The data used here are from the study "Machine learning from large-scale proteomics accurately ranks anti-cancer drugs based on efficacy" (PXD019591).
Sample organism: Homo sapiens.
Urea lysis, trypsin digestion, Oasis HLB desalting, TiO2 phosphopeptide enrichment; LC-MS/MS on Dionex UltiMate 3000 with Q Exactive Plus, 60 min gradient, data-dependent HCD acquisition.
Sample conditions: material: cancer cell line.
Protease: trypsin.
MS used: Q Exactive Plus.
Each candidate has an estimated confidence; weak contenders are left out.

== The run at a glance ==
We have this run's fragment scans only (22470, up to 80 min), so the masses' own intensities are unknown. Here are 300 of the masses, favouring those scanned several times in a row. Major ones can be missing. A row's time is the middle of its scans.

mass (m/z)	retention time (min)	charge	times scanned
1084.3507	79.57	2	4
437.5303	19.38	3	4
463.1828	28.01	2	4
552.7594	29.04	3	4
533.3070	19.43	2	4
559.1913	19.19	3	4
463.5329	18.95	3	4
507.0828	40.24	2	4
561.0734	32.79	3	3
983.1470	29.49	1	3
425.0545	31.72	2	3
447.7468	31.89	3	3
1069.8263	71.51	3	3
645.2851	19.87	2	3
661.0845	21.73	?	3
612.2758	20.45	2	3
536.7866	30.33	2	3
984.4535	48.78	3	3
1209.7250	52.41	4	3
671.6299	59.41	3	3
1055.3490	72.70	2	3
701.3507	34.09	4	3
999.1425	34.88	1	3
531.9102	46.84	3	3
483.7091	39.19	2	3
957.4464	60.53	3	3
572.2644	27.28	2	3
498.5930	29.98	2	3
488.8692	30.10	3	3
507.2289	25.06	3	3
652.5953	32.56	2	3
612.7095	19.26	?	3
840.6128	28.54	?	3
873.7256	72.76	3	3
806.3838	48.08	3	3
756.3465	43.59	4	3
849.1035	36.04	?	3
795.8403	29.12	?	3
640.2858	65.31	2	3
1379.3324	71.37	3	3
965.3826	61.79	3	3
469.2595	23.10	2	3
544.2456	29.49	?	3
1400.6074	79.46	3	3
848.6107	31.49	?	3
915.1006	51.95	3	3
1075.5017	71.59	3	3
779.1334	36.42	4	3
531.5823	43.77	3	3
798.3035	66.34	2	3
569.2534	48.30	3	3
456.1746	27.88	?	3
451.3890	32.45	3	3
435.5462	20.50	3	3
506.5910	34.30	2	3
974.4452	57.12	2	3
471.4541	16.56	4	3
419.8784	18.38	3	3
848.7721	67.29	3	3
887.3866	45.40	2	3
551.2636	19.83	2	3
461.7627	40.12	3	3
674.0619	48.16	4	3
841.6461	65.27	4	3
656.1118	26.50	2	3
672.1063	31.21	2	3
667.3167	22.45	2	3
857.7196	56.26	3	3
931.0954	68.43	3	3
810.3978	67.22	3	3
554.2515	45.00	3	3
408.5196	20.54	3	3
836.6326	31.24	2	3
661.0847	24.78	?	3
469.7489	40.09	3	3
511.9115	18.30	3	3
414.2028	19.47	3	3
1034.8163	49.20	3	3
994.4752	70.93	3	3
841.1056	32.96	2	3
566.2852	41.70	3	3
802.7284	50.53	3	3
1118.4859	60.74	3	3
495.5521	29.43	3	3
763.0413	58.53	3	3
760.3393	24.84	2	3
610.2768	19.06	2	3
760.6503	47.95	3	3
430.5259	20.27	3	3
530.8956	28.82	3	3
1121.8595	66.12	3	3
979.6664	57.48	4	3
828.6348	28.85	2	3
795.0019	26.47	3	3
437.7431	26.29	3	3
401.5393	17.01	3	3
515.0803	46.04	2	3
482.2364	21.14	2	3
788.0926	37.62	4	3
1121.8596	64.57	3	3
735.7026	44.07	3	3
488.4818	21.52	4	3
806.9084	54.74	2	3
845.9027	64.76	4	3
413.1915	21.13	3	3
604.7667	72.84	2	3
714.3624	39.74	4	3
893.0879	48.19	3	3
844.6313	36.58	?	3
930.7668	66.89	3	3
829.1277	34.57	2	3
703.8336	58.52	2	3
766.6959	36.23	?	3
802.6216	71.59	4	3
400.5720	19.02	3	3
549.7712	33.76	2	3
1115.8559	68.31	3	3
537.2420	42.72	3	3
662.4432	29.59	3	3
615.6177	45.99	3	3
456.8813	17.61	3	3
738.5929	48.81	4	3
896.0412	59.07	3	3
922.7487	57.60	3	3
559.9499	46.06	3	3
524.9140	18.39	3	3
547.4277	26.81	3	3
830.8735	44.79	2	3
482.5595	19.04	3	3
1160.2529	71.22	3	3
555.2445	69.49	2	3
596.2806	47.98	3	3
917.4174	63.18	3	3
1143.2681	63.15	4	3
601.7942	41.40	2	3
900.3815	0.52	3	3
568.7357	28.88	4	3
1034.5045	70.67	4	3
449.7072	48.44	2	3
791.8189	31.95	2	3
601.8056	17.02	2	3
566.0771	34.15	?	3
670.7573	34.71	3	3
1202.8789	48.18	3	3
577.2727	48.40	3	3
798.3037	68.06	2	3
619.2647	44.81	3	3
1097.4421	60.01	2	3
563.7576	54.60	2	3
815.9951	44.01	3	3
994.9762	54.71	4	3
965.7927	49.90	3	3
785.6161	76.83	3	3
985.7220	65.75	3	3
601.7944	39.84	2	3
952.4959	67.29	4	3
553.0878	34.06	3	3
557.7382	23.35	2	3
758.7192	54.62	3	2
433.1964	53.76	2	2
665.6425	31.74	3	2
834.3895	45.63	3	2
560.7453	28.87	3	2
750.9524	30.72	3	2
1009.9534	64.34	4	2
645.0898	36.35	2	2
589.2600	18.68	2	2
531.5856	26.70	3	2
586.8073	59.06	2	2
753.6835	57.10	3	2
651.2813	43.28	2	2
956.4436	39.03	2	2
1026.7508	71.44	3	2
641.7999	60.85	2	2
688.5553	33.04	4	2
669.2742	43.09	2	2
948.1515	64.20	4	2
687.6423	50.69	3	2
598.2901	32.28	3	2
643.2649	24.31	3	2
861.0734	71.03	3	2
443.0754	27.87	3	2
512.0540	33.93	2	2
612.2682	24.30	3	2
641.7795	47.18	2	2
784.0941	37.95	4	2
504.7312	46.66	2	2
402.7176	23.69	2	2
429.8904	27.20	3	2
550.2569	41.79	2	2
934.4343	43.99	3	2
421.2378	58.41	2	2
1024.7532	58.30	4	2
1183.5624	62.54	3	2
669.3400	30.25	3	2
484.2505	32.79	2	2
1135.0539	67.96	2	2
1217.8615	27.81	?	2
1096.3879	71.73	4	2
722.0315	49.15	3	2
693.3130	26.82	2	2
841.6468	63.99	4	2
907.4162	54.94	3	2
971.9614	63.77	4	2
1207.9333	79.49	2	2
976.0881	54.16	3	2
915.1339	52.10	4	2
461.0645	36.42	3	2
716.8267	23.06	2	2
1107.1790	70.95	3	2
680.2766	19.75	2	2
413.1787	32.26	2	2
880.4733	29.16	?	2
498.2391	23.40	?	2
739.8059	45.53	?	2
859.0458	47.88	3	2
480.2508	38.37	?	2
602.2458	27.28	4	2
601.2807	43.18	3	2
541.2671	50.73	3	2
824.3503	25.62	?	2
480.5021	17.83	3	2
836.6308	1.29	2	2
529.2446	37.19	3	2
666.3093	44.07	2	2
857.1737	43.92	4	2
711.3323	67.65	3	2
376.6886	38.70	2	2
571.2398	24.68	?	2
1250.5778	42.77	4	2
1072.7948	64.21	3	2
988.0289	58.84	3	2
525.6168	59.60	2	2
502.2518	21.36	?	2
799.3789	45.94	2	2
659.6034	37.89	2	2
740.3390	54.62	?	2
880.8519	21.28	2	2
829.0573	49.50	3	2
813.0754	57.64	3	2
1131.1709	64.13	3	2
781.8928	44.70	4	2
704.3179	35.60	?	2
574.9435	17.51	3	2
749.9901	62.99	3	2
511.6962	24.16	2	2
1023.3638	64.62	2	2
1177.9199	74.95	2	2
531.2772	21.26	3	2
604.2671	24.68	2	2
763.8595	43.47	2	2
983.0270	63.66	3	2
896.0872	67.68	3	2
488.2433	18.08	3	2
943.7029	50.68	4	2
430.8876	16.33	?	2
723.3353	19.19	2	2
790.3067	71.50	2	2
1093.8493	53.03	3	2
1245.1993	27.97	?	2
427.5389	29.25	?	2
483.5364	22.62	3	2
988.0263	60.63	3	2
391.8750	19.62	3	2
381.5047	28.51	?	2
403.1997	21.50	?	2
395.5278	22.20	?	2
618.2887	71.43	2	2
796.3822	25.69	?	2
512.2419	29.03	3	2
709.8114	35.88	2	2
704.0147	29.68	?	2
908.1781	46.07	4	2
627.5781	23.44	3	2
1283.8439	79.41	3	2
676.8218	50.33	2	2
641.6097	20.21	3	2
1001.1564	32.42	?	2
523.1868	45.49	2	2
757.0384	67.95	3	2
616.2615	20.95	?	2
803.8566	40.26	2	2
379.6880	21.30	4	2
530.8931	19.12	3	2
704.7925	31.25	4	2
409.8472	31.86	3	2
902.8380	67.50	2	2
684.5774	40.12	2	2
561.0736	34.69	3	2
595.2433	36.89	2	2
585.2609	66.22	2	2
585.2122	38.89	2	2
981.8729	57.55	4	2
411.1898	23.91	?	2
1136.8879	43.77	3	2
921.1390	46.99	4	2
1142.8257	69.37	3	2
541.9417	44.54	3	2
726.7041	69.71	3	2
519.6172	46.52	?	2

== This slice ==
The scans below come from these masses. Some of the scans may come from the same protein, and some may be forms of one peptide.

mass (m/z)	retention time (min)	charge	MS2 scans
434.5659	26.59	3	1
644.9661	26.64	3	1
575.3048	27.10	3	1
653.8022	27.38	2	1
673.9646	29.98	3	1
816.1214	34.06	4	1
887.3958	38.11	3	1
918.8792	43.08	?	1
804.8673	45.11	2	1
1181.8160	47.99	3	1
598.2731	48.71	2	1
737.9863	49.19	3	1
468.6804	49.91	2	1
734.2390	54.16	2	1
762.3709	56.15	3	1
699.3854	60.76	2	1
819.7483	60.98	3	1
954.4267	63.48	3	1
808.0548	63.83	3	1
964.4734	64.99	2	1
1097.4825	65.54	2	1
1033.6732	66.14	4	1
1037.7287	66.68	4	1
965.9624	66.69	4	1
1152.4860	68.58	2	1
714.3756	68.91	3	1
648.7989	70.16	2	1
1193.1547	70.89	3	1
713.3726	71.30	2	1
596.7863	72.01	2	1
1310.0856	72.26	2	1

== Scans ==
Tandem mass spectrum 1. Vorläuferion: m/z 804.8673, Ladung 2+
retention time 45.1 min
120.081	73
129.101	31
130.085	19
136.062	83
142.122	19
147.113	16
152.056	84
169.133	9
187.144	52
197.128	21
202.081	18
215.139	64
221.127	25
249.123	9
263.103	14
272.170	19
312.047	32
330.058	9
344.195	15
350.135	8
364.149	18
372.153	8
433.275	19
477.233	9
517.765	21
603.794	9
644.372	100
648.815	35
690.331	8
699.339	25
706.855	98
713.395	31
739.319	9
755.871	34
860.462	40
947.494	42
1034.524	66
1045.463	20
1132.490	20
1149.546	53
Assigned peaks: y1 = 147.113 | y4 = 433.275 | y6 = 644.372 | y9 = 1045.463 | y10 = 1132.490 | b2 = 215.139 | b4 = 477.233 | y1-H2O = 129.101 | y1-NH3 = 130.085 | y7-H3PO4 = 713.395 | y8-H3PO4 = 860.462 | y9-H3PO4 = 947.494 | y10-H3PO4 = 1034.524 | y10-H3PO4++ = 517.765 | y11-H3PO4 = 1149.546 | y12-H3PO4++ = 648.815 | y13-H3PO4++ = 699.339 | y13-H2O++ = 739.319 | b2-H2O = 197.128 | b3-H2O = 344.195 | a2 = 187.144 | p-H3PO4++ = 755.871 | internal TF-CO = 221.127 | internal TF = 249.123 | internal FD = 263.103 | internal FDS = 350.135 | internal TFD = 364.149 | immonium F = 120.081
Candidates: {"LTFDSSFS(+79.97)PNTGKK": 0.99}
Source protein: Non-selective voltage-gated ion channel VDAC1 (VDAC1, P21796)

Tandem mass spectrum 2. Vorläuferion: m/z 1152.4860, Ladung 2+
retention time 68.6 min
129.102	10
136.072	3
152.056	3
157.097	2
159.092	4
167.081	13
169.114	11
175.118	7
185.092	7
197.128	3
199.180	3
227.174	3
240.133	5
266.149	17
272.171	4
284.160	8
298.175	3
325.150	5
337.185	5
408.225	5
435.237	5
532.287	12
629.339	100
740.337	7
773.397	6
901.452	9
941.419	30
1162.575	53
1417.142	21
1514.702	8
Assigned peaks: y1 = 175.118 | y3 = 435.237 | y4 = 532.287 | y5 = 629.339 | y7 = 773.397 | y9 = 901.452 | b2 = 227.174 | a2 = 199.180 | immonium W = 159.092
Candidates: {"LLPS(+79.97)VWSES(+79.97)EDGAGSPPPYR": 0.50, "LLPS(+79.97)VWS(+79.97)ESEDGAGSPPPYR": 0.25, "LLPSVWS(+79.97)ES(+79.97)EDGAGSPPPYR": 0.15}
The site of the modification is ambiguous.
Source protein: Methyl-CpG-binding domain protein 1 (MBD1, Q9UIS9)

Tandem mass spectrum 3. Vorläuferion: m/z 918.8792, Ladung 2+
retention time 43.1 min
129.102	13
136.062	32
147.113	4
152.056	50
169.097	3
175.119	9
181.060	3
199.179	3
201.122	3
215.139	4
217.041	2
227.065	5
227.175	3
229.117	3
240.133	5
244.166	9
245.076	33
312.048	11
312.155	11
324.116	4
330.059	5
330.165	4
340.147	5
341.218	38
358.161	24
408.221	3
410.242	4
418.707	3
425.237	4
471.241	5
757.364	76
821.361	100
Assigned peaks: y1 = 147.113 | y2 = 244.166 | y3 = 341.218 | b2 = 245.076 | b3 = 358.161 | b4 = 471.241 | y1-H2O = 129.102 | y4-H3PO4 = 410.242 | b2-H2O = 227.065 | b3-H2O = 340.147 | a3 = 330.165
Candidates: {"EDILENEDEQNS(+79.97)PPK": 0.99}
Source protein: Sister chromatid cohesion protein PDS5 homolog B (PDS5B, Q9NTI5)

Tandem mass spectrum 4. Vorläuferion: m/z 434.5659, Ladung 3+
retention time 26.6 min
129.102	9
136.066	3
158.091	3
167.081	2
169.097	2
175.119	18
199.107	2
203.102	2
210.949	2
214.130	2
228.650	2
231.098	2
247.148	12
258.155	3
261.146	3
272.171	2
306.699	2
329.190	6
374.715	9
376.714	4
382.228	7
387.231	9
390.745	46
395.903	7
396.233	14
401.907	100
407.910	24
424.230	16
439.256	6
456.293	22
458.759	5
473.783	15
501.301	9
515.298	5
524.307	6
Assigned peaks: y1 = 175.119 | y4 = 456.293 | y4++ = 228.650 | y5++ = 306.699 | y7++ = 390.745 | b2 = 258.155 | y1-NH3 = 158.091 | y7-NH3++ = 382.228 | y9-H3PO4++ = 473.783 | y10-H3PO4++ = 524.307 | b4-H3PO4 = 424.230 | b5-H3PO4++ = 261.146 | b7-H3PO4++ = 374.715 | b9-H3PO4++ = 458.759 | b10-H3PO4++ = 515.298 | p-H3PO4+++ = 401.907 | internal PA = 169.097 | internal TP = 199.107 | internal ARPA = 396.233
Candidates: {"RTPS(+79.97)PARPALR": 0.99}
Source protein: DNA replication factor Cdt1 (CDT1, Q9H211)

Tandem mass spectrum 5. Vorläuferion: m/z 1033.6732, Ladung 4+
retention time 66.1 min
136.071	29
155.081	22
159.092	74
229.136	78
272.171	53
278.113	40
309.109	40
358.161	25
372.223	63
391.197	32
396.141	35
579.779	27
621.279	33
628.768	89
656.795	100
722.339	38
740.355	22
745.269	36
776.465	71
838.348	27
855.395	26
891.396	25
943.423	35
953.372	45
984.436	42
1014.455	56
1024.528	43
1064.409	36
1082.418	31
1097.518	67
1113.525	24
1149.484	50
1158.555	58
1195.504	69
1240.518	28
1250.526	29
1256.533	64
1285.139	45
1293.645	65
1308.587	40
Assigned peaks: y2 = 272.171 | y11 = 1256.533 | y11++ = 628.768 | b6 = 745.269 | y8-H3PO4 = 891.396 | y11-H3PO4 = 1158.555 | y11-H3PO4++ = 579.779 | b11-H3PO4 = 1240.518 | b18-H2O++ = 1064.409 | internal IDE = 358.161 | immonium W = 159.092
Candidates: {"DTFEHDPSES(+79.97)IDEFNKSSATSGDIWPGLSAYDNS(+79.97)PR": 0.15, "DTFEHDPS(+79.97)ESIDEFNKSSATSGDIWPGLSAYDNS(+79.97)PR": 0.15, "DTFEHDPSES(+79.97)IDEFNKSSATSGDIWPGLS(+79.97)AYDNSPR": 0.05, "DTFEHDPS(+79.97)ESIDEFNKSSATSGDIWPGLS(+79.97)AYDNSPR": 0.05}
The site of the modification is ambiguous.
Source protein: Bcl-2-associated transcription factor 1 (BCLAF1, Q9NYF8), if the peptide is right

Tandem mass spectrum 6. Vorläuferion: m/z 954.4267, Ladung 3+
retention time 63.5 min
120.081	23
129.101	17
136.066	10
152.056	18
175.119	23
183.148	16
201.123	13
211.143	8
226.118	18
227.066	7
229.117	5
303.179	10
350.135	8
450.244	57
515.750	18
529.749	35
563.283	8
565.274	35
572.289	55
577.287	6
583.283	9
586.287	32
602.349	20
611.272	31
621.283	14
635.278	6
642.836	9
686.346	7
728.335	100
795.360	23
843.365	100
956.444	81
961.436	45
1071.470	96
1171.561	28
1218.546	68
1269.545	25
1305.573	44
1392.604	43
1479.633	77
Assigned peaks: y1 = 175.119 | y2 = 303.179 | y3 = 450.244 | y4 = 565.274 | y5 = 728.335 | y6 = 843.365 | y7 = 956.444 | y8 = 1071.470 | y9 = 1218.546 | y10 = 1305.573 | y11 = 1392.604 | y12 = 1479.633 | b6 = 611.272 | b8 = 795.360 | b12 = 1269.545 | b12++ = 635.278 | b3-H2O = 226.118 | b10-H3PO4 = 961.436 | b11-H3PO4++ = 529.749 | b12-H3PO4 = 1171.561 | b12-H3PO4++ = 586.287 | b13-H3PO4++ = 642.836 | b14-H3PO4++ = 686.346 | a6 = 583.283 | internal PL-CO = 183.148 | internal VT = 201.123 | internal PL = 211.143 | internal DL = 229.117 | internal SFD = 350.135 | immonium F = 120.081
Candidates: {"GSVTEHPSPS(+79.97)PLLSSSFDLDYDFQR": 0.95, "GSVTEHPS(+79.97)PSPLLSSSFDLDYDFQR": 0.05}
The site of the modification is ambiguous.
Source protein: Heterogeneous nuclear ribonucleoproteins C1/C2 (HNRNPC, P07910)

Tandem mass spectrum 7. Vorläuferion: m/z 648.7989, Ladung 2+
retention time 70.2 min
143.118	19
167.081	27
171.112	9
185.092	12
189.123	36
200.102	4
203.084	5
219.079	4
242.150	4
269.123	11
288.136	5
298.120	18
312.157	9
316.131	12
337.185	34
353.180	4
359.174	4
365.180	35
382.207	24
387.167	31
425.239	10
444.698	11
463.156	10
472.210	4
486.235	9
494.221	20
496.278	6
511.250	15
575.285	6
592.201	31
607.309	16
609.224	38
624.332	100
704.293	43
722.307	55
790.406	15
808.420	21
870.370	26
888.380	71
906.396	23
Assigned peaks: y2 = 189.123 | y6 = 575.285 | b2 = 200.102 | b5 = 609.224 | b6 = 722.307 | b8 = 906.396 | y2-H2O = 171.112 | y3-H2O = 242.150 | b3-H3PO4 = 269.123 | b4-H3PO4 = 382.207 | b4-NH3 = 463.156 | b5-H3PO4 = 511.250 | b5-NH3 = 592.201 | b6-H3PO4 = 624.332 | b6-H2O = 704.293 | b8-H3PO4 = 808.420 | b8-H2O = 888.380 | internal PS-H2O = 167.081 | internal PS = 185.092 | internal MA = 203.084 | internal SM = 219.079 | internal PSM-H2O = 298.120 | internal PSM = 316.131 | internal PSMA = 387.167 | internal PSMAV = 486.235
Candidates: {"QAS(+79.97)IELPSMAVA": 0.99}
Source protein: Lymphocyte-specific protein 1 (LSP1, P33241)

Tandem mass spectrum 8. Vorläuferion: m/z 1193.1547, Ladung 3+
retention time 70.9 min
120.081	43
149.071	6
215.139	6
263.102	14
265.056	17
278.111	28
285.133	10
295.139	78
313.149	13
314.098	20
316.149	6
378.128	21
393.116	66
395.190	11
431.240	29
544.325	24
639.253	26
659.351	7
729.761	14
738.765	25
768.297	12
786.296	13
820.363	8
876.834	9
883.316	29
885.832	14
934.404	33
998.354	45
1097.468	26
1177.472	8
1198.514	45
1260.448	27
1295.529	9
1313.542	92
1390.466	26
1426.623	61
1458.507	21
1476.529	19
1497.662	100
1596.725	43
Assigned peaks: y3 = 431.240 | y4 = 544.325 | y5 = 659.351 | y7 = 934.404 | y8 = 1097.468 | b3 = 313.149 | y10-H3PO4 = 1295.529 | b3-H2O = 295.139 | b11-H2O = 1177.472 | internal DDF = 378.128 | internal PPAE = 395.190 | immonium F = 120.081
Candidates: {"SPQPPAEEDEDDFDDTLVAIDT(+79.97)YN(+0.98)C(+57.02)DLHFK": 0.60}
Source protein: Heterogeneous nuclear ribonucleoprotein U-like protein 1 (HNRNPUL1, Q9BUJ2), if the peptide is right

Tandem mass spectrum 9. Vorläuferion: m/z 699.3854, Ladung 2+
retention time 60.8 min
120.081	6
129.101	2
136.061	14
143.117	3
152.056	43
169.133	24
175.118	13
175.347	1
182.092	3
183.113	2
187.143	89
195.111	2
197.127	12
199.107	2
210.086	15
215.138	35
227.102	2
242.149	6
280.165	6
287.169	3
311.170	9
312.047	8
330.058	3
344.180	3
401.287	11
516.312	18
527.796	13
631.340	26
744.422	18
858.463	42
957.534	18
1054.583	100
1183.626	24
Assigned peaks: y1 = 175.118 | y3 = 401.287 | y4 = 516.312 | y5 = 631.340 | y6 = 744.422 | y7 = 858.463 | y8 = 957.534 | y9 = 1054.583 | y9++ = 527.796 | y10 = 1183.626 | b2 = 215.138 | b3 = 344.180 | b2-H2O = 197.127 | a2 = 187.143 | internal EP-CO = 199.107 | internal EP = 227.102 | internal PVN = 311.170
Candidates: {"TIEPVNIDDLIR": 0.99}
Source protein: Serine/threonine-protein kinase B-raf (BRAF, P15056)

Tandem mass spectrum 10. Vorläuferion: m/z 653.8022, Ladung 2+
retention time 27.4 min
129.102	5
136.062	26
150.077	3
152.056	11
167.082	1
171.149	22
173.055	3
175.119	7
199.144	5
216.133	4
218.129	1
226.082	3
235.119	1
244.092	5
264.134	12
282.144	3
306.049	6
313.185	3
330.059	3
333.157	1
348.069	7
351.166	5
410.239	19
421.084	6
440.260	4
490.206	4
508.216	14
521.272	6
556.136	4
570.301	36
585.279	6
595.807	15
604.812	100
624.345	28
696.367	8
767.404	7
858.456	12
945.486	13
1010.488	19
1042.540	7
Assigned peaks: y1 = 175.119 | y4 = 440.260 | y6 = 624.345 | y8 = 858.456 | y9 = 945.486 | y10 = 1042.540 | y11++ = 570.301 | b2-H3PO4 = 167.082 | b3-H3PO4 = 264.134 | b4-H3PO4 = 351.166 | b6-H3PO4 = 585.279 | p-H3PO4++ = 604.812 | internal PH = 235.119 | internal PPS = 282.144
Candidates: {"S(+79.97)PPSPHPSPPAR": 0.99}
Source protein: Centlein (CNTLN, Q9NXG0)

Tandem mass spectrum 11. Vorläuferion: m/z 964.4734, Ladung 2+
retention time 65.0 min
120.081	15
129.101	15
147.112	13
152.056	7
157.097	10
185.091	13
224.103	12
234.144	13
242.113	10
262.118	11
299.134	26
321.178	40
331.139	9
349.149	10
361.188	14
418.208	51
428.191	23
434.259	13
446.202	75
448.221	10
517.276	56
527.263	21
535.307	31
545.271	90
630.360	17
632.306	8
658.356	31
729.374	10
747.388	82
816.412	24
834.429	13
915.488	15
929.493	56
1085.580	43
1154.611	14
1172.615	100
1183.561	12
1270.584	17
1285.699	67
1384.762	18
Assigned peaks: y1 = 147.112 | y2 = 234.144 | y3 = 321.178 | y4 = 434.259 | y5 = 535.307 | y7 = 747.388 | y11 = 1183.561 | y12 = 1270.584 | b2 = 185.091 | b3 = 242.113 | b4 = 299.134 | b5 = 446.202 | b6 = 545.271 | b7 = 658.356 | y1-H2O = 129.101 | y7-H2O = 729.374 | y8-H3PO4 = 816.412 | y9-H3PO4 = 929.493 | y11-H3PO4 = 1085.580 | y12-H3PO4 = 1172.615 | y13-H3PO4 = 1285.699 | y14-H3PO4 = 1384.762 | b3-H2O = 224.103 | b5-H2O = 428.191 | b6-H2O = 527.263 | a2 = 157.097 | a5 = 418.208 | a6 = 517.276 | a7 = 630.360 | p-H3PO4++ = 915.488 | internal GGF = 262.118 | internal SGGF = 349.149 | internal GGFV = 361.188 | immonium F = 120.081
Candidates: {"PSGGFVISGVLS(+79.97)PDTISSK": 0.99}
Source protein: Centromere protein C (CENPC, Q03188)

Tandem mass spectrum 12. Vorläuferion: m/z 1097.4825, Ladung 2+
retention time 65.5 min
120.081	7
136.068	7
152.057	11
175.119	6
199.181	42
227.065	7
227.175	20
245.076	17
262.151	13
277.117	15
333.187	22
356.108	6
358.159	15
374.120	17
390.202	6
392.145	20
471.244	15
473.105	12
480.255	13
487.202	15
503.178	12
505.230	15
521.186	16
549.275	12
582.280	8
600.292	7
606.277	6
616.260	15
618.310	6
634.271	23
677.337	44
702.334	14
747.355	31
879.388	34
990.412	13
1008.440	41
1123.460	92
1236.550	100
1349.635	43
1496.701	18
Assigned peaks: y1 = 175.119 | y2 = 262.151 | y3 = 333.187 | y4 = 480.255 | b2 = 227.175 | b4 = 471.244 | b5 = 600.292 | b6 = 747.355 | y5-H3PO4 = 549.275 | y6-H3PO4 = 677.337 | y8-H3PO4 = 879.388 | y9-H3PO4 = 1008.440 | y10-H3PO4 = 1123.460 | y11-H3PO4 = 1236.550 | y12-H3PO4 = 1349.635 | y13-H3PO4 = 1496.701 | b5-H2O = 582.280 | a2 = 199.181 | internal ED-H2O = 227.065 | internal ED = 245.076 | internal EF = 277.117 | internal EDE-H2O = 356.108 | internal IED = 358.159 | internal EDE = 374.120 | internal EFI = 390.202 | internal DEF = 392.145 | internal IEDE = 487.202 | internal DEFI = 505.230 | internal EDEF = 521.186 | immonium F = 120.081
Candidates: {"LIEDEFIIDESDQS(+79.97)FASR": 0.98}
Source protein: Centromere protein C (CENPC, Q03188)

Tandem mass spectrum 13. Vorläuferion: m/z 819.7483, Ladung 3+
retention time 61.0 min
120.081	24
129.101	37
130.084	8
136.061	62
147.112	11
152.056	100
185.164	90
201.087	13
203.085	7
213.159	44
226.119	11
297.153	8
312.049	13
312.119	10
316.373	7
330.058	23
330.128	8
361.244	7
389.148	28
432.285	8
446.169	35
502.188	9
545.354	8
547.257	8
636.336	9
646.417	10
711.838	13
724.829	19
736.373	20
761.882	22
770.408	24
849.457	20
Assigned peaks: -
Candidates: no confident match

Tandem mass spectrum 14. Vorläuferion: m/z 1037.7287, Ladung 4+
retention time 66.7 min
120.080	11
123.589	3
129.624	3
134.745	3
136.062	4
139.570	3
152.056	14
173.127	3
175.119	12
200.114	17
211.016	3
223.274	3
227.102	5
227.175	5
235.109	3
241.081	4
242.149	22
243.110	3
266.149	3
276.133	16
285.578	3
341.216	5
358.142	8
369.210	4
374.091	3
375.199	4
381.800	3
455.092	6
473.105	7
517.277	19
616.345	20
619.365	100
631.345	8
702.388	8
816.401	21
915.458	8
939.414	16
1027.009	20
Assigned peaks: y1 = 175.119 | y5 = 619.365 | y14++ = 816.401 | b2 = 242.149 | b4 = 517.277 | b5 = 616.345 | internal PE = 227.102 | internal QF = 276.133 | internal PME = 358.142 | internal FQV = 375.199 | immonium F = 120.080
Candidates: {"LQFQVPEGLC(+57.02)ASSPTLTS(+79.97)PMEYPS(+79.97)PVNSLHTPPLHR": 0.10, "LQFQVPEGLC(+57.02)ASS(+79.97)PTLTSPMEYPS(+79.97)PVNSLHTPPLHR": 0.10, "LQFQVPEGLC(+57.02)ASSPTLTS(+79.97)PMEYPSPVNSLHT(+79.97)PPLHR": 0.05, "LQFQVPEGLC(+57.02)ASSPTLTS(+79.97)PMEYPSPVNS(+79.97)LHTPPLHR": 0.05}
The site of the modification is ambiguous.
Source protein: Protein-tyrosine kinase 2-beta (PTK2B, Q14289), if the peptide is right

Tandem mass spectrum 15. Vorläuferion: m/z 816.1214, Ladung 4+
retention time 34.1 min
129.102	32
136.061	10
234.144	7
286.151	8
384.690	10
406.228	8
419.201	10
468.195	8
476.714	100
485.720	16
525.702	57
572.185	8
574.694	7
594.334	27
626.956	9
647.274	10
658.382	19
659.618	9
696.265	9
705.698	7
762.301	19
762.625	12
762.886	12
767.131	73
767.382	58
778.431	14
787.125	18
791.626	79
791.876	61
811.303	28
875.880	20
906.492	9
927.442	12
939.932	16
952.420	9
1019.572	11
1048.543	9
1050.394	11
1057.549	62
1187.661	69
Assigned peaks: -
Candidates: no peptide assigned

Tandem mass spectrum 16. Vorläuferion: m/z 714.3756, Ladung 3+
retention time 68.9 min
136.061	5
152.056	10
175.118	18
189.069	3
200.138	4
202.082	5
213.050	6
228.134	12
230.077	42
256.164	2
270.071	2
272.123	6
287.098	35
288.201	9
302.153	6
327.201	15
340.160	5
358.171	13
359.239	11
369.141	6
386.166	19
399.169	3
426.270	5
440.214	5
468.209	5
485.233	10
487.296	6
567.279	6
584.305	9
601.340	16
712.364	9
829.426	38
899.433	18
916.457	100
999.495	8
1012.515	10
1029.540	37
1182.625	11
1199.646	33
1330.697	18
Assigned peaks: y1 = 175.118 | y2 = 288.201 | y3 = 359.239 | y4 = 487.296 | y5 = 601.340 | y7 = 829.426 | y8 = 916.457 | y9 = 1029.540 | y11 = 1199.646 | y12 = 1330.697 | b2 = 230.077 | b3 = 287.098 | b4 = 386.166 | b5 = 485.233 | b6 = 584.305 | b7 = 712.364 | b10 = 999.495 | y8-NH3 = 899.433 | y9-NH3 = 1012.515 | y11-NH3 = 1182.625 | b2-NH3 = 213.050 | b3-NH3 = 270.071 | b4-NH3 = 369.141 | b5-NH3 = 468.209 | b6-NH3 = 567.279 | a2 = 202.082 | a4 = 358.171 | internal MG = 189.069 | internal VQ-CO = 200.138 | internal VQ = 228.134 | internal GVV = 256.164 | internal DGV = 272.123 | internal MGL = 302.153 | internal VVQ = 327.201 | internal VVVQ = 426.270
Candidates: {"NDGVVVQVMGLLSNNNQALR": 0.99}
Source protein: Ras GTPase-activating protein-binding protein 1 (G3BP1, Q13283)

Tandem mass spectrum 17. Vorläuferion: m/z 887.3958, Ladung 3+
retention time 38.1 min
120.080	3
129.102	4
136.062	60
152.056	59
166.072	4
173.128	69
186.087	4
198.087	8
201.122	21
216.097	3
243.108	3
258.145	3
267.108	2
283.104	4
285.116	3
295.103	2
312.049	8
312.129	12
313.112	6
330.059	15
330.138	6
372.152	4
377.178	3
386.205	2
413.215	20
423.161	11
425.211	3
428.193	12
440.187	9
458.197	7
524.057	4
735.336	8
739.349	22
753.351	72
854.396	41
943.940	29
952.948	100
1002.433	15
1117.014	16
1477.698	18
Assigned peaks: y3 = 413.215 | y6 = 753.351 | y6++ = 377.178 | y7 = 854.396 | y13 = 1477.698 | y13++ = 739.349 | b2 = 201.122 | b4 = 386.205 | y1-H2O = 129.102 | y2-H2O = 258.145 | y6-H2O = 735.336 | y18-H3PO4++ = 952.948 | b5-H2O = 425.211 | a2 = 173.128 | internal QG = 186.087 | internal SQ-H2O = 198.087 | internal SQ = 216.097 | internal QN = 243.108 | internal HE = 267.108 | internal QGGS = 330.138 | immonium F = 120.080
Candidates: {"SIQGGSQPGGFS(+79.97)PGQNQVTPQDHEK": 0.90}
Source protein: Cleavage stimulation factor subunit 2 (CSTF2, P33240)

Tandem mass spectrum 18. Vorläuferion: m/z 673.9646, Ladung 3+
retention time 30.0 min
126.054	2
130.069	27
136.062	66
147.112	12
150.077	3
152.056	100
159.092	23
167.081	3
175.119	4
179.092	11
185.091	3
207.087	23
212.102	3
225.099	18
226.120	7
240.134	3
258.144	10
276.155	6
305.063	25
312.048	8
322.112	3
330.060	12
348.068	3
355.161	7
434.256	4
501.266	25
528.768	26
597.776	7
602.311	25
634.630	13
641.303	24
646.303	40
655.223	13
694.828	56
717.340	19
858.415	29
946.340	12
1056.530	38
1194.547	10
Assigned peaks: y1 = 147.112 | y2 = 276.155 | y4 = 501.266 | y5 = 602.311 | y6 = 717.340 | y9 = 1056.530 | y9++ = 528.768 | y15++ = 858.415 | b2 = 305.063 | y2-H2O = 258.144 | y2-NH3++ = 130.069 | b2-H3PO4 = 207.087 | b8-H2O = 946.340 | p-H3PO4+++ = 641.303 | internal PS-H2O = 167.081 | internal PS = 185.091 | internal PN = 212.102 | internal PQ = 226.120 | internal PQE = 355.161 | immonium W = 159.092
Candidates: {"HS(+79.97)PSTTWSPNKDTPQEK": 0.80}
Source protein: Protein SCAF11 (SCAF11, Q99590), if the peptide is right

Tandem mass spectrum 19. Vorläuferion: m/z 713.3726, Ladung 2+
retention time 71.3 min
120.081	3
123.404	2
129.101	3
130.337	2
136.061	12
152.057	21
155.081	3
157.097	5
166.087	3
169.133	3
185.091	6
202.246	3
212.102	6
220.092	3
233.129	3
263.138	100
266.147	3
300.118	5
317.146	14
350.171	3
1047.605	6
Assigned peaks: y1 = 166.087 | y2 = 263.138 | y3 = 350.171 | internal PS-CO = 157.097 | internal PS = 185.091 | immonium F = 120.081
Candidates: {"KLLLGS(+79.97)PSSLSPF": 0.40, "KLLLGSPS(+79.97)SLSPF": 0.10, "KLLLGSPSS(+79.97)LSPF": 0.10}
The site of the modification is ambiguous.
Source protein: BCL11 transcription factor A (BCL11A, Q9H165), if the peptide is right

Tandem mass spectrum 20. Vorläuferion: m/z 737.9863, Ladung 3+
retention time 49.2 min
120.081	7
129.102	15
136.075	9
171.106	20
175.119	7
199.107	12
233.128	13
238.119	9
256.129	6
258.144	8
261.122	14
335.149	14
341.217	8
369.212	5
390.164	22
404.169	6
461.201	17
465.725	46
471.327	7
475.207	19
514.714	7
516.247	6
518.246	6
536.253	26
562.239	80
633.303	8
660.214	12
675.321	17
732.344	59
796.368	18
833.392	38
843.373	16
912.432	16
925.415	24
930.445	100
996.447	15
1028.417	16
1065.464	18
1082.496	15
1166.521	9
Assigned peaks: y1 = 175.119 | y2 = 335.149 | y5 = 660.214 | y9 = 1028.417 | y9++ = 514.714 | b2 = 258.144 | b4 = 536.253 | b5 = 633.303 | b6 = 796.368 | b7 = 925.415 | b8 = 996.447 | y3-H3PO4 = 404.169 | y4-H3PO4 = 475.207 | y5-H3PO4 = 562.239 | y6-H3PO4 = 675.321 | y7-H3PO4 = 732.344 | y8-H3PO4 = 833.392 | y9-H3PO4 = 930.445 | y9-H3PO4++ = 465.725 | y10-H3PO4++ = 516.247 | b4-H2O = 518.246 | b9-H2O = 1065.464 | b10-H2O = 1166.521 | internal TP = 199.107 | internal PY-CO = 233.128 | internal PTG-H2O = 238.119 | internal PTG = 256.129 | internal PY = 261.122 | internal PTGI = 369.212 | internal PYE = 390.164 | internal PYEA = 461.201 | immonium F = 120.081 | immonium Y = 136.075
Candidates: {"KEMFPYEASTPTGISAS(+79.97)C(+57.02)R": 0.98}
Source protein: Lamina-associated polypeptide 2, isoforms beta/gamma (TMPO, P42167)

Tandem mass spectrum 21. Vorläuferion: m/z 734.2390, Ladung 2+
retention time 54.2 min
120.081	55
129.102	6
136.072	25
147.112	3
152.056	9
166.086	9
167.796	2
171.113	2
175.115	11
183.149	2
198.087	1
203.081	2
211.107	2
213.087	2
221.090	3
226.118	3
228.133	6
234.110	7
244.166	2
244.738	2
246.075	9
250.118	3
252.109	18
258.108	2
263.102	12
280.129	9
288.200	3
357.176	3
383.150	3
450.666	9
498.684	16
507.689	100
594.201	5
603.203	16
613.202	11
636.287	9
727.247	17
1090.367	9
Assigned peaks: y1 = 166.086 | y2 = 280.129 | b3 = 252.109 | b4 = 383.150 | b6 = 613.202 | b8 = 727.247 | y2-NH3 = 263.102 | b11-H3PO4 = 1090.367 | immonium F = 120.081
Candidates: {"GGHMDDGGYS(+79.97)MNF": 0.95}
Source protein: RNA-binding motif protein, X chromosome (RBMX, P38159) (or a close relative)

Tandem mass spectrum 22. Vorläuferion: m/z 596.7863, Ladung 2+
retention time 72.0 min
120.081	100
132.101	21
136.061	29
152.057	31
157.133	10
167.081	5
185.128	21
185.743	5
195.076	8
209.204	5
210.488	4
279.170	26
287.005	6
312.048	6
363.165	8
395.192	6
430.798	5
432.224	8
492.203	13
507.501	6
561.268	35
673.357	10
Assigned peaks: y1 = 132.101 | y2 = 279.170 | y6 = 673.357 | b2 = 185.128 | a2 = 157.133 | internal PPAE = 395.192 | immonium F = 120.081
Candidates: {"ALAPS(+79.97)PPAEFI": 0.70}
Source protein: Methyl-CpG-binding domain protein 1 (MBD1, Q9UIS9), if the peptide is right

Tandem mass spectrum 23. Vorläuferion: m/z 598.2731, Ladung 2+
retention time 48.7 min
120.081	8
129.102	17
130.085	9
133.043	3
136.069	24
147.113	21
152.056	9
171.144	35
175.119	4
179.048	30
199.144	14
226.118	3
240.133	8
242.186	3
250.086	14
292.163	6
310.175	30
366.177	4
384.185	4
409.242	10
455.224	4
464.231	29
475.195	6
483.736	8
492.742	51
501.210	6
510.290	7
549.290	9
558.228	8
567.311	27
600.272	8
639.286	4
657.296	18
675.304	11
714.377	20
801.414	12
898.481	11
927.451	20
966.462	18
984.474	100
Assigned peaks: y1 = 147.113 | y2 = 310.175 | y3 = 409.242 | y4 = 510.290 | y5 = 567.311 | y6 = 714.377 | y7 = 801.414 | y1-H2O = 129.102 | y1-NH3 = 130.085 | y2-H2O = 292.163 | y9-H3PO4 = 927.451 | y9-H3PO4++ = 464.231 | y10-H3PO4 = 984.474 | y10-H3PO4++ = 492.742 | b3-H3PO4 = 240.133 | b5-H3PO4 = 384.185 | p-H3PO4++ = 549.290 | immonium F = 120.081
Candidates: {"IGS(+79.97)GSFGTVYK": 0.99}
Source protein: Serine/threonine-protein kinase B-raf (BRAF, P15056) (or a close relative)

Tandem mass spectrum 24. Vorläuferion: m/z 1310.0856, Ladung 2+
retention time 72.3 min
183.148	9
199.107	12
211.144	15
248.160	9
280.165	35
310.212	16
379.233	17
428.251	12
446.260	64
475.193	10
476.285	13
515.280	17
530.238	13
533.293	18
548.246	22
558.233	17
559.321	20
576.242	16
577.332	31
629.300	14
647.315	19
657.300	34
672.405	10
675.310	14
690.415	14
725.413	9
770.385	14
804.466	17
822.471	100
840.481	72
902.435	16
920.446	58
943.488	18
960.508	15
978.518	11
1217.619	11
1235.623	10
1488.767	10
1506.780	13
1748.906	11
Assigned peaks: y2 = 248.160 | y4 = 446.260 | y8 = 920.446 | b2 = 199.107 | b5 = 576.242 | b6 = 675.310 | y4-H2O = 428.251 | y5-H3PO4 = 515.280 | y7-H3PO4 = 725.413 | y8-H3PO4 = 822.471 | y8-H2O = 902.435 | b5-H2O = 558.233 | b6-H3PO4 = 577.332 | b6-H2O = 657.300 | b7-H3PO4 = 690.415 | b7-H2O = 770.385 | a5 = 548.246 | a6 = 647.315 | internal PL-CO = 183.148 | internal PL = 211.144 | internal PLV = 310.212 | internal PS(+79.97)PL = 475.193
Candidates: {"TPS(+79.97)PLVLEGTIEQSS(+79.97)PPLS(+79.97)PTTK": 0.65, "TPS(+79.97)PLVLEGT(+79.97)IEQSSPPLS(+79.97)PTTK": 0.10, "TPS(+79.97)PLVLEGTIEQS(+79.97)SPPLS(+79.97)PTTK": 0.10}
The site of the modification is ambiguous.
Source protein: Lymphocyte-specific protein 1 (LSP1, P33241)

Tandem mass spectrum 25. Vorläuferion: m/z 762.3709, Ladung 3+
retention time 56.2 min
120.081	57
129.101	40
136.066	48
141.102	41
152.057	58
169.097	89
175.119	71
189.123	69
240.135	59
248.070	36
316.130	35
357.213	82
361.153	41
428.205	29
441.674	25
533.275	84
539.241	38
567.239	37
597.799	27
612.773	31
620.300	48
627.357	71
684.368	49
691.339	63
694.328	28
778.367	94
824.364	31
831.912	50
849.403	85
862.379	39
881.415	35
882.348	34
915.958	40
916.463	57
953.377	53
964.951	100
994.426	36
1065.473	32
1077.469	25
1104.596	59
Assigned peaks: y2 = 189.123 | y4 = 357.213 | b7 = 882.348 | b7++ = 441.674 | b8 = 953.377 | b15++ = 824.364 | b18++ = 964.951 | b8-H3PO4++ = 428.205 | b16-H3PO4++ = 831.912 | b18-H3PO4++ = 915.958 | internal APA = 240.135 | b18-H3PO4++ isotope = 916.463
Candidates: {"KS(+79.97)PTMEQAVQTASAHLPAPAAV": 0.70, "KSPT(+79.97)MEQAVQTASAHLPAPAAV": 0.15}
The site of the modification is ambiguous.
Source protein: Protein LSM14 homolog A (LSM14A, Q8ND56)

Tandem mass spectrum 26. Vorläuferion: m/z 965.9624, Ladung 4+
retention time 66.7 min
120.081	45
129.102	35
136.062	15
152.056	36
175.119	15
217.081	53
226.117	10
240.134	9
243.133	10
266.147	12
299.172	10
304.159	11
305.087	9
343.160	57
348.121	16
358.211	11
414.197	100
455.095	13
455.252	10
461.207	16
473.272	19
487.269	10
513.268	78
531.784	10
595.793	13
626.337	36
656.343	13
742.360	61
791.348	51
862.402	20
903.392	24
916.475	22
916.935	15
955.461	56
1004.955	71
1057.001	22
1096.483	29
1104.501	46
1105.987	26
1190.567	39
Assigned peaks: y4 = 473.272 | y13++ = 791.348 | y17++ = 1004.955 | y19++ = 1105.987 | b2 = 217.081 | b3 = 348.121 | b4 = 461.207 | b10 = 1190.567 | b10++ = 595.793 | y1-H2O = 129.102 | y3-H2O = 358.211 | y6-H3PO4 = 656.343 | y13-H3PO4++ = 742.360 | y19-H3PO4++ = 1057.001 | internal GIQ = 299.172 | immonium F = 120.081
Candidates: {"SEMIEKPLFDFSLITTGIQEPQTDETRNS(+79.97)PTQK": 0.75, "SEMIEKPLFDFSLITTGIQEPQTDET(+79.97)RNSPTQK": 0.05, "SEMIEKPLFDFSLITTGIQEPQT(+79.97)DETRNSPTQK": 0.05}
The site of the modification is ambiguous.
Source protein: Zinc finger protein 106 (ZNF106, Q9H2Y7)

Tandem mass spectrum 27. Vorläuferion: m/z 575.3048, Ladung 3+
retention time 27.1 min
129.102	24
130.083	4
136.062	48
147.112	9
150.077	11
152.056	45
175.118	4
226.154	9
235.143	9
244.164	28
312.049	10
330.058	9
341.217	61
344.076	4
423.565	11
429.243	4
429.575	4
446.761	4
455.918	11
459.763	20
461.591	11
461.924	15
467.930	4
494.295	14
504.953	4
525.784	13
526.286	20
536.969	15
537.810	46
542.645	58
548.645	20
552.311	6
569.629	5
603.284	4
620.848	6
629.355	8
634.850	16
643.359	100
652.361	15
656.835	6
Assigned peaks: y1 = 147.112 | y2 = 244.164 | y3 = 341.217 | y5 = 552.311 | b8++ = 446.761 | y1-H2O = 129.102 | y2-H2O = 226.154 | b9-H2O++ = 494.295 | b10-H3PO4++ = 537.810 | b12-H3PO4++ = 643.359 | p-H3PO4+++ = 542.645 | p-NH3+++ = 569.629
Candidates: {"RGRPPAEKLS(+79.97)PNPPK": 0.90}
Source protein: SWI/SNF-related matrix-associated actin-dependent regulator of chromatin subfamily A member 2 (SMARCA2, P51531)

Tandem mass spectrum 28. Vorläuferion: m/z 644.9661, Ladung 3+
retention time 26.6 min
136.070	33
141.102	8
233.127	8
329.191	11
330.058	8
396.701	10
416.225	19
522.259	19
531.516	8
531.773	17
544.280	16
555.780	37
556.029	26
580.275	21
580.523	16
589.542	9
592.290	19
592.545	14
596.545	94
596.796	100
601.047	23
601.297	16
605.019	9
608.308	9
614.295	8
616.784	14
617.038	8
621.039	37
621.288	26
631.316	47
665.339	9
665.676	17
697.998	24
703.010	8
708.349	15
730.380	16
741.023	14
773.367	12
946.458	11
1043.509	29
Assigned peaks: y3 = 329.191 | y4 = 416.225 | y5 = 544.280 | y6 = 631.316 | y7 = 730.380 | y9 = 946.458 | y10 = 1043.509 | y10++ = 522.259 | y12++ = 614.295 | b6-H3PO4 = 608.308 | b8-H3PO4++ = 396.701 | a2 = 141.102
Candidates: {"PANKQS(+79.97)PSPSEVSQSPGR": 0.80, "PANKQSPS(+79.97)PSEVSQSPGR": 0.10}
The site of the modification is ambiguous.
Source protein: Peregrin (BRPF1, P55201)

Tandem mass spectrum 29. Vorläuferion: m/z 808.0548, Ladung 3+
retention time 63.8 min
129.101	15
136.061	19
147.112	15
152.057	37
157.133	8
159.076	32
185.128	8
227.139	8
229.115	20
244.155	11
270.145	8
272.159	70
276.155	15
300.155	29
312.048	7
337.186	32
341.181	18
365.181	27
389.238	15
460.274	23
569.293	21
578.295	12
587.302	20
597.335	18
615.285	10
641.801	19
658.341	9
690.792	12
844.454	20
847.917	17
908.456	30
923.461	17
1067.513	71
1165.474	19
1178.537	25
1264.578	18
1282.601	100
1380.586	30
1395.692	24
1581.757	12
Assigned peaks: y1 = 147.112 | y2 = 276.155 | y3 = 389.238 | y4 = 460.274 | y5 = 597.335 | y10 = 1165.474 | y12 = 1380.586 | y12++ = 690.792 | b2 = 159.076 | b3 = 272.159 | y1-H2O = 129.101 | y8-H3PO4 = 923.461 | y10-H3PO4 = 1067.513 | y12-H3PO4 = 1282.601 | y12-H3PO4++ = 641.801 | y13-H3PO4 = 1395.692 | y15-H3PO4 = 1581.757 | y16-H3PO4++ = 847.917 | internal IA-CO = 157.133 | internal IA = 185.128 | internal LD = 229.115 | internal LDA = 300.155
Candidates: {"TGIASSILDAISQGSES(+79.97)QHALEK": 0.65, "TGIASSILDAISQGS(+79.97)ESQHALEK": 0.35}
The site of the modification is ambiguous.
Source protein: Ribonucleoprotein PTB-binding 2 (RAVER2, Q9HCJ3)

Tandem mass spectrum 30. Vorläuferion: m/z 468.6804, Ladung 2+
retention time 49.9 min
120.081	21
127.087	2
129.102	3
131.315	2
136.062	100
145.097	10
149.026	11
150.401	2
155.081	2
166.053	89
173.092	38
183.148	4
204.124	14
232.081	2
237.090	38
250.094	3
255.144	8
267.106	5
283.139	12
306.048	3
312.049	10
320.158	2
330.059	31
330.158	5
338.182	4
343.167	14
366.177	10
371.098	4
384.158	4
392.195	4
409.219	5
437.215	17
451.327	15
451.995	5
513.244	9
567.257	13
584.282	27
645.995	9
Assigned peaks: y1 = 166.053 | y2 = 237.090 | y3 = 384.158 | b2 = 173.092 | y3-CH4SO = 320.158 | b2-H2O = 155.081 | a2 = 145.097 | immonium F = 120.081
Candidates: {"ATS(+79.97)NVFAM(+15.99)": 0.90, "AT(+79.97)SNVFAM(+15.99)": 0.10}
The site of the modification is ambiguous.
Source protein: Myosin regulatory light chain 12A (MYL12A, P19105) (or a close relative)

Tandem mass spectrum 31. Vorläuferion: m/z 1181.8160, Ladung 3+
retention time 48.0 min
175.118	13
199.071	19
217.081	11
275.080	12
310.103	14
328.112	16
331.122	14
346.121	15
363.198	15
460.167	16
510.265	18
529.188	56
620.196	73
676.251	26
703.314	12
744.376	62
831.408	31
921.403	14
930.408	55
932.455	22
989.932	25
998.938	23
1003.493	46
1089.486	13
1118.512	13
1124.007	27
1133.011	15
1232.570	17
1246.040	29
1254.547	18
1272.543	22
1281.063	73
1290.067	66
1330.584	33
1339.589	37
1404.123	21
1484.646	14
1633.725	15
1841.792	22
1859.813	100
Assigned peaks: y1 = 175.118 | y3 = 363.198 | y4 = 510.265 | y6 = 744.376 | y7 = 831.408 | y8 = 932.455 | y9 = 1003.493 | y10 = 1118.512 | y11 = 1232.570 | y15 = 1633.725 | y17 = 1859.813 | y17++ = 930.408 | y18++ = 998.938 | b2 = 217.081 | b3 = 346.121 | b4 = 460.167 | b5 = 620.196 | y17-H2O = 1841.792 | y17-H2O++ = 921.403 | y18-H2O++ = 989.932 | b2-H2O = 199.071 | b3-H2O = 328.112 | internal NC(+57.02) = 275.080 | internal SEN = 331.122
Candidates: {"(+42.01)-SSENC(+57.02)FVAENS(+79.97)SLHPESGQENDATSPHFSTR": 0.50, "(+42.01)-SSENC(+57.02)FVAENSS(+79.97)LHPESGQENDATSPHFSTR": 0.45}
The site of the modification is ambiguous.
Source protein: Early activation antigen CD69 (CD69, Q07108)

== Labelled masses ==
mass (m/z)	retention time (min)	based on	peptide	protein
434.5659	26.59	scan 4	RTPS(+79.97)PARPALR	CDT1
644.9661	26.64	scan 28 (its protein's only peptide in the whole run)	PANKQS(+79.97)PSPSEVSQSPGR (site uncertain)	BRPF1 (rests on one peptide)
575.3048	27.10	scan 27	RGRPPAEKLS(+79.97)PNPPK	SMARCA2
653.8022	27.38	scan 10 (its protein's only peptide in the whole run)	S(+79.97)PPSPHPSPPAR	CNTLN (rests on one peptide)
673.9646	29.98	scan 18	HS(+79.97)PSTTWSPNKDTPQEK (uncertain)	SCAF11, if the peptide is right
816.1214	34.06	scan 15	unlabelled	-
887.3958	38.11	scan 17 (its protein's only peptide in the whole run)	SIQGGSQPGGFS(+79.97)PGQNQVTPQDHEK	CSTF2 (rests on one peptide)
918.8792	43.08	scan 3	EDILENEDEQNS(+79.97)PPK	PDS5B
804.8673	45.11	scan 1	LTFDSSFS(+79.97)PNTGKK	VDAC1
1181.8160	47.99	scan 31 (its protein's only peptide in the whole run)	(+42.01)-SSENC(+57.02)FVAENS(+79.97)SLHPESGQENDATSPHFSTR (site uncertain)	CD69 (rests on one peptide)
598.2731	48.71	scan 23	IGS(+79.97)GSFGTVYK	BRAF (or a close relative)
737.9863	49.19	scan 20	KEMFPYEASTPTGISAS(+79.97)C(+57.02)R	TMPO
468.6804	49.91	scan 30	ATS(+79.97)NVFAM(+15.99) (site uncertain)	MYL12A (or a close relative)
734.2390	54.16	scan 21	GGHMDDGGYS(+79.97)MNF	RBMX (or a close relative)
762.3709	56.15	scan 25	KS(+79.97)PTMEQAVQTASAHLPAPAAV (site uncertain)	LSM14A
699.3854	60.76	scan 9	TIEPVNIDDLIR	BRAF
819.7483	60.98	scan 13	unlabelled	-
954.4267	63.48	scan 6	GSVTEHPSPS(+79.97)PLLSSSFDLDYDFQR (site uncertain)	HNRNPC
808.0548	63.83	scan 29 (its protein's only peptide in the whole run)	TGIASSILDAISQGSES(+79.97)QHALEK (site uncertain)	RAVER2 (rests on one peptide)
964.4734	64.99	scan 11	PSGGFVISGVLS(+79.97)PDTISSK	CENPC
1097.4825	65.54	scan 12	LIEDEFIIDESDQS(+79.97)FASR	CENPC
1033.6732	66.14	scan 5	DTFEHDPSES(+79.97)IDEFNKSSATSGDIWPGLSAYDNS(+79.97)PR (only a guess)	BCLAF1, if the peptide is right
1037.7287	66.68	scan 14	LQFQVPEGLC(+57.02)ASSPTLTS(+79.97)PMEYPS(+79.97)PVNSLHTPPLHR (only a guess)	PTK2B, if the peptide is right
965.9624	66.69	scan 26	SEMIEKPLFDFSLITTGIQEPQTDETRNS(+79.97)PTQK (site uncertain)	ZNF106
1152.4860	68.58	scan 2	LLPS(+79.97)VWSES(+79.97)EDGAGSPPPYR (site uncertain)	MBD1
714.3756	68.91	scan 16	NDGVVVQVMGLLSNNNQALR	G3BP1
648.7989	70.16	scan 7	QAS(+79.97)IELPSMAVA	LSP1
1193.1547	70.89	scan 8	SPQPPAEEDEDDFDDTLVAIDT(+79.97)YN(+0.98)C(+57.02)DLHFK (uncertain)	HNRNPUL1, if the peptide is right
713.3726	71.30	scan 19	KLLLGS(+79.97)PSSLSPF (only a guess)	BCL11A, if the peptide is right
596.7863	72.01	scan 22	ALAPS(+79.97)PPAEFI (uncertain)	MBD1, if the peptide is right
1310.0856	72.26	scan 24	TPS(+79.97)PLVLEGTIEQSS(+79.97)PPLS(+79.97)PTTK (site uncertain)	LSP1

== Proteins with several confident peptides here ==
- Scans 7 and 24: 2 peptides of Lymphocyte-specific protein 1 (LSP1, P33241). These scans cover residues 175-197 and 250-261 of its 339 residues.
- Scans 9 and 23: 2 peptides of Serine/threonine-protein kinase B-raf (BRAF, P15056). These scans cover residues 373-384 and 463-473 of its 766 residues. 1 of the peptides could also come from a close relative.
- Scans 11 and 12: 2 peptides of Centromere protein C (CENPC, Q03188). These scans cover residues 298-315 and 762-780 of its 943 residues.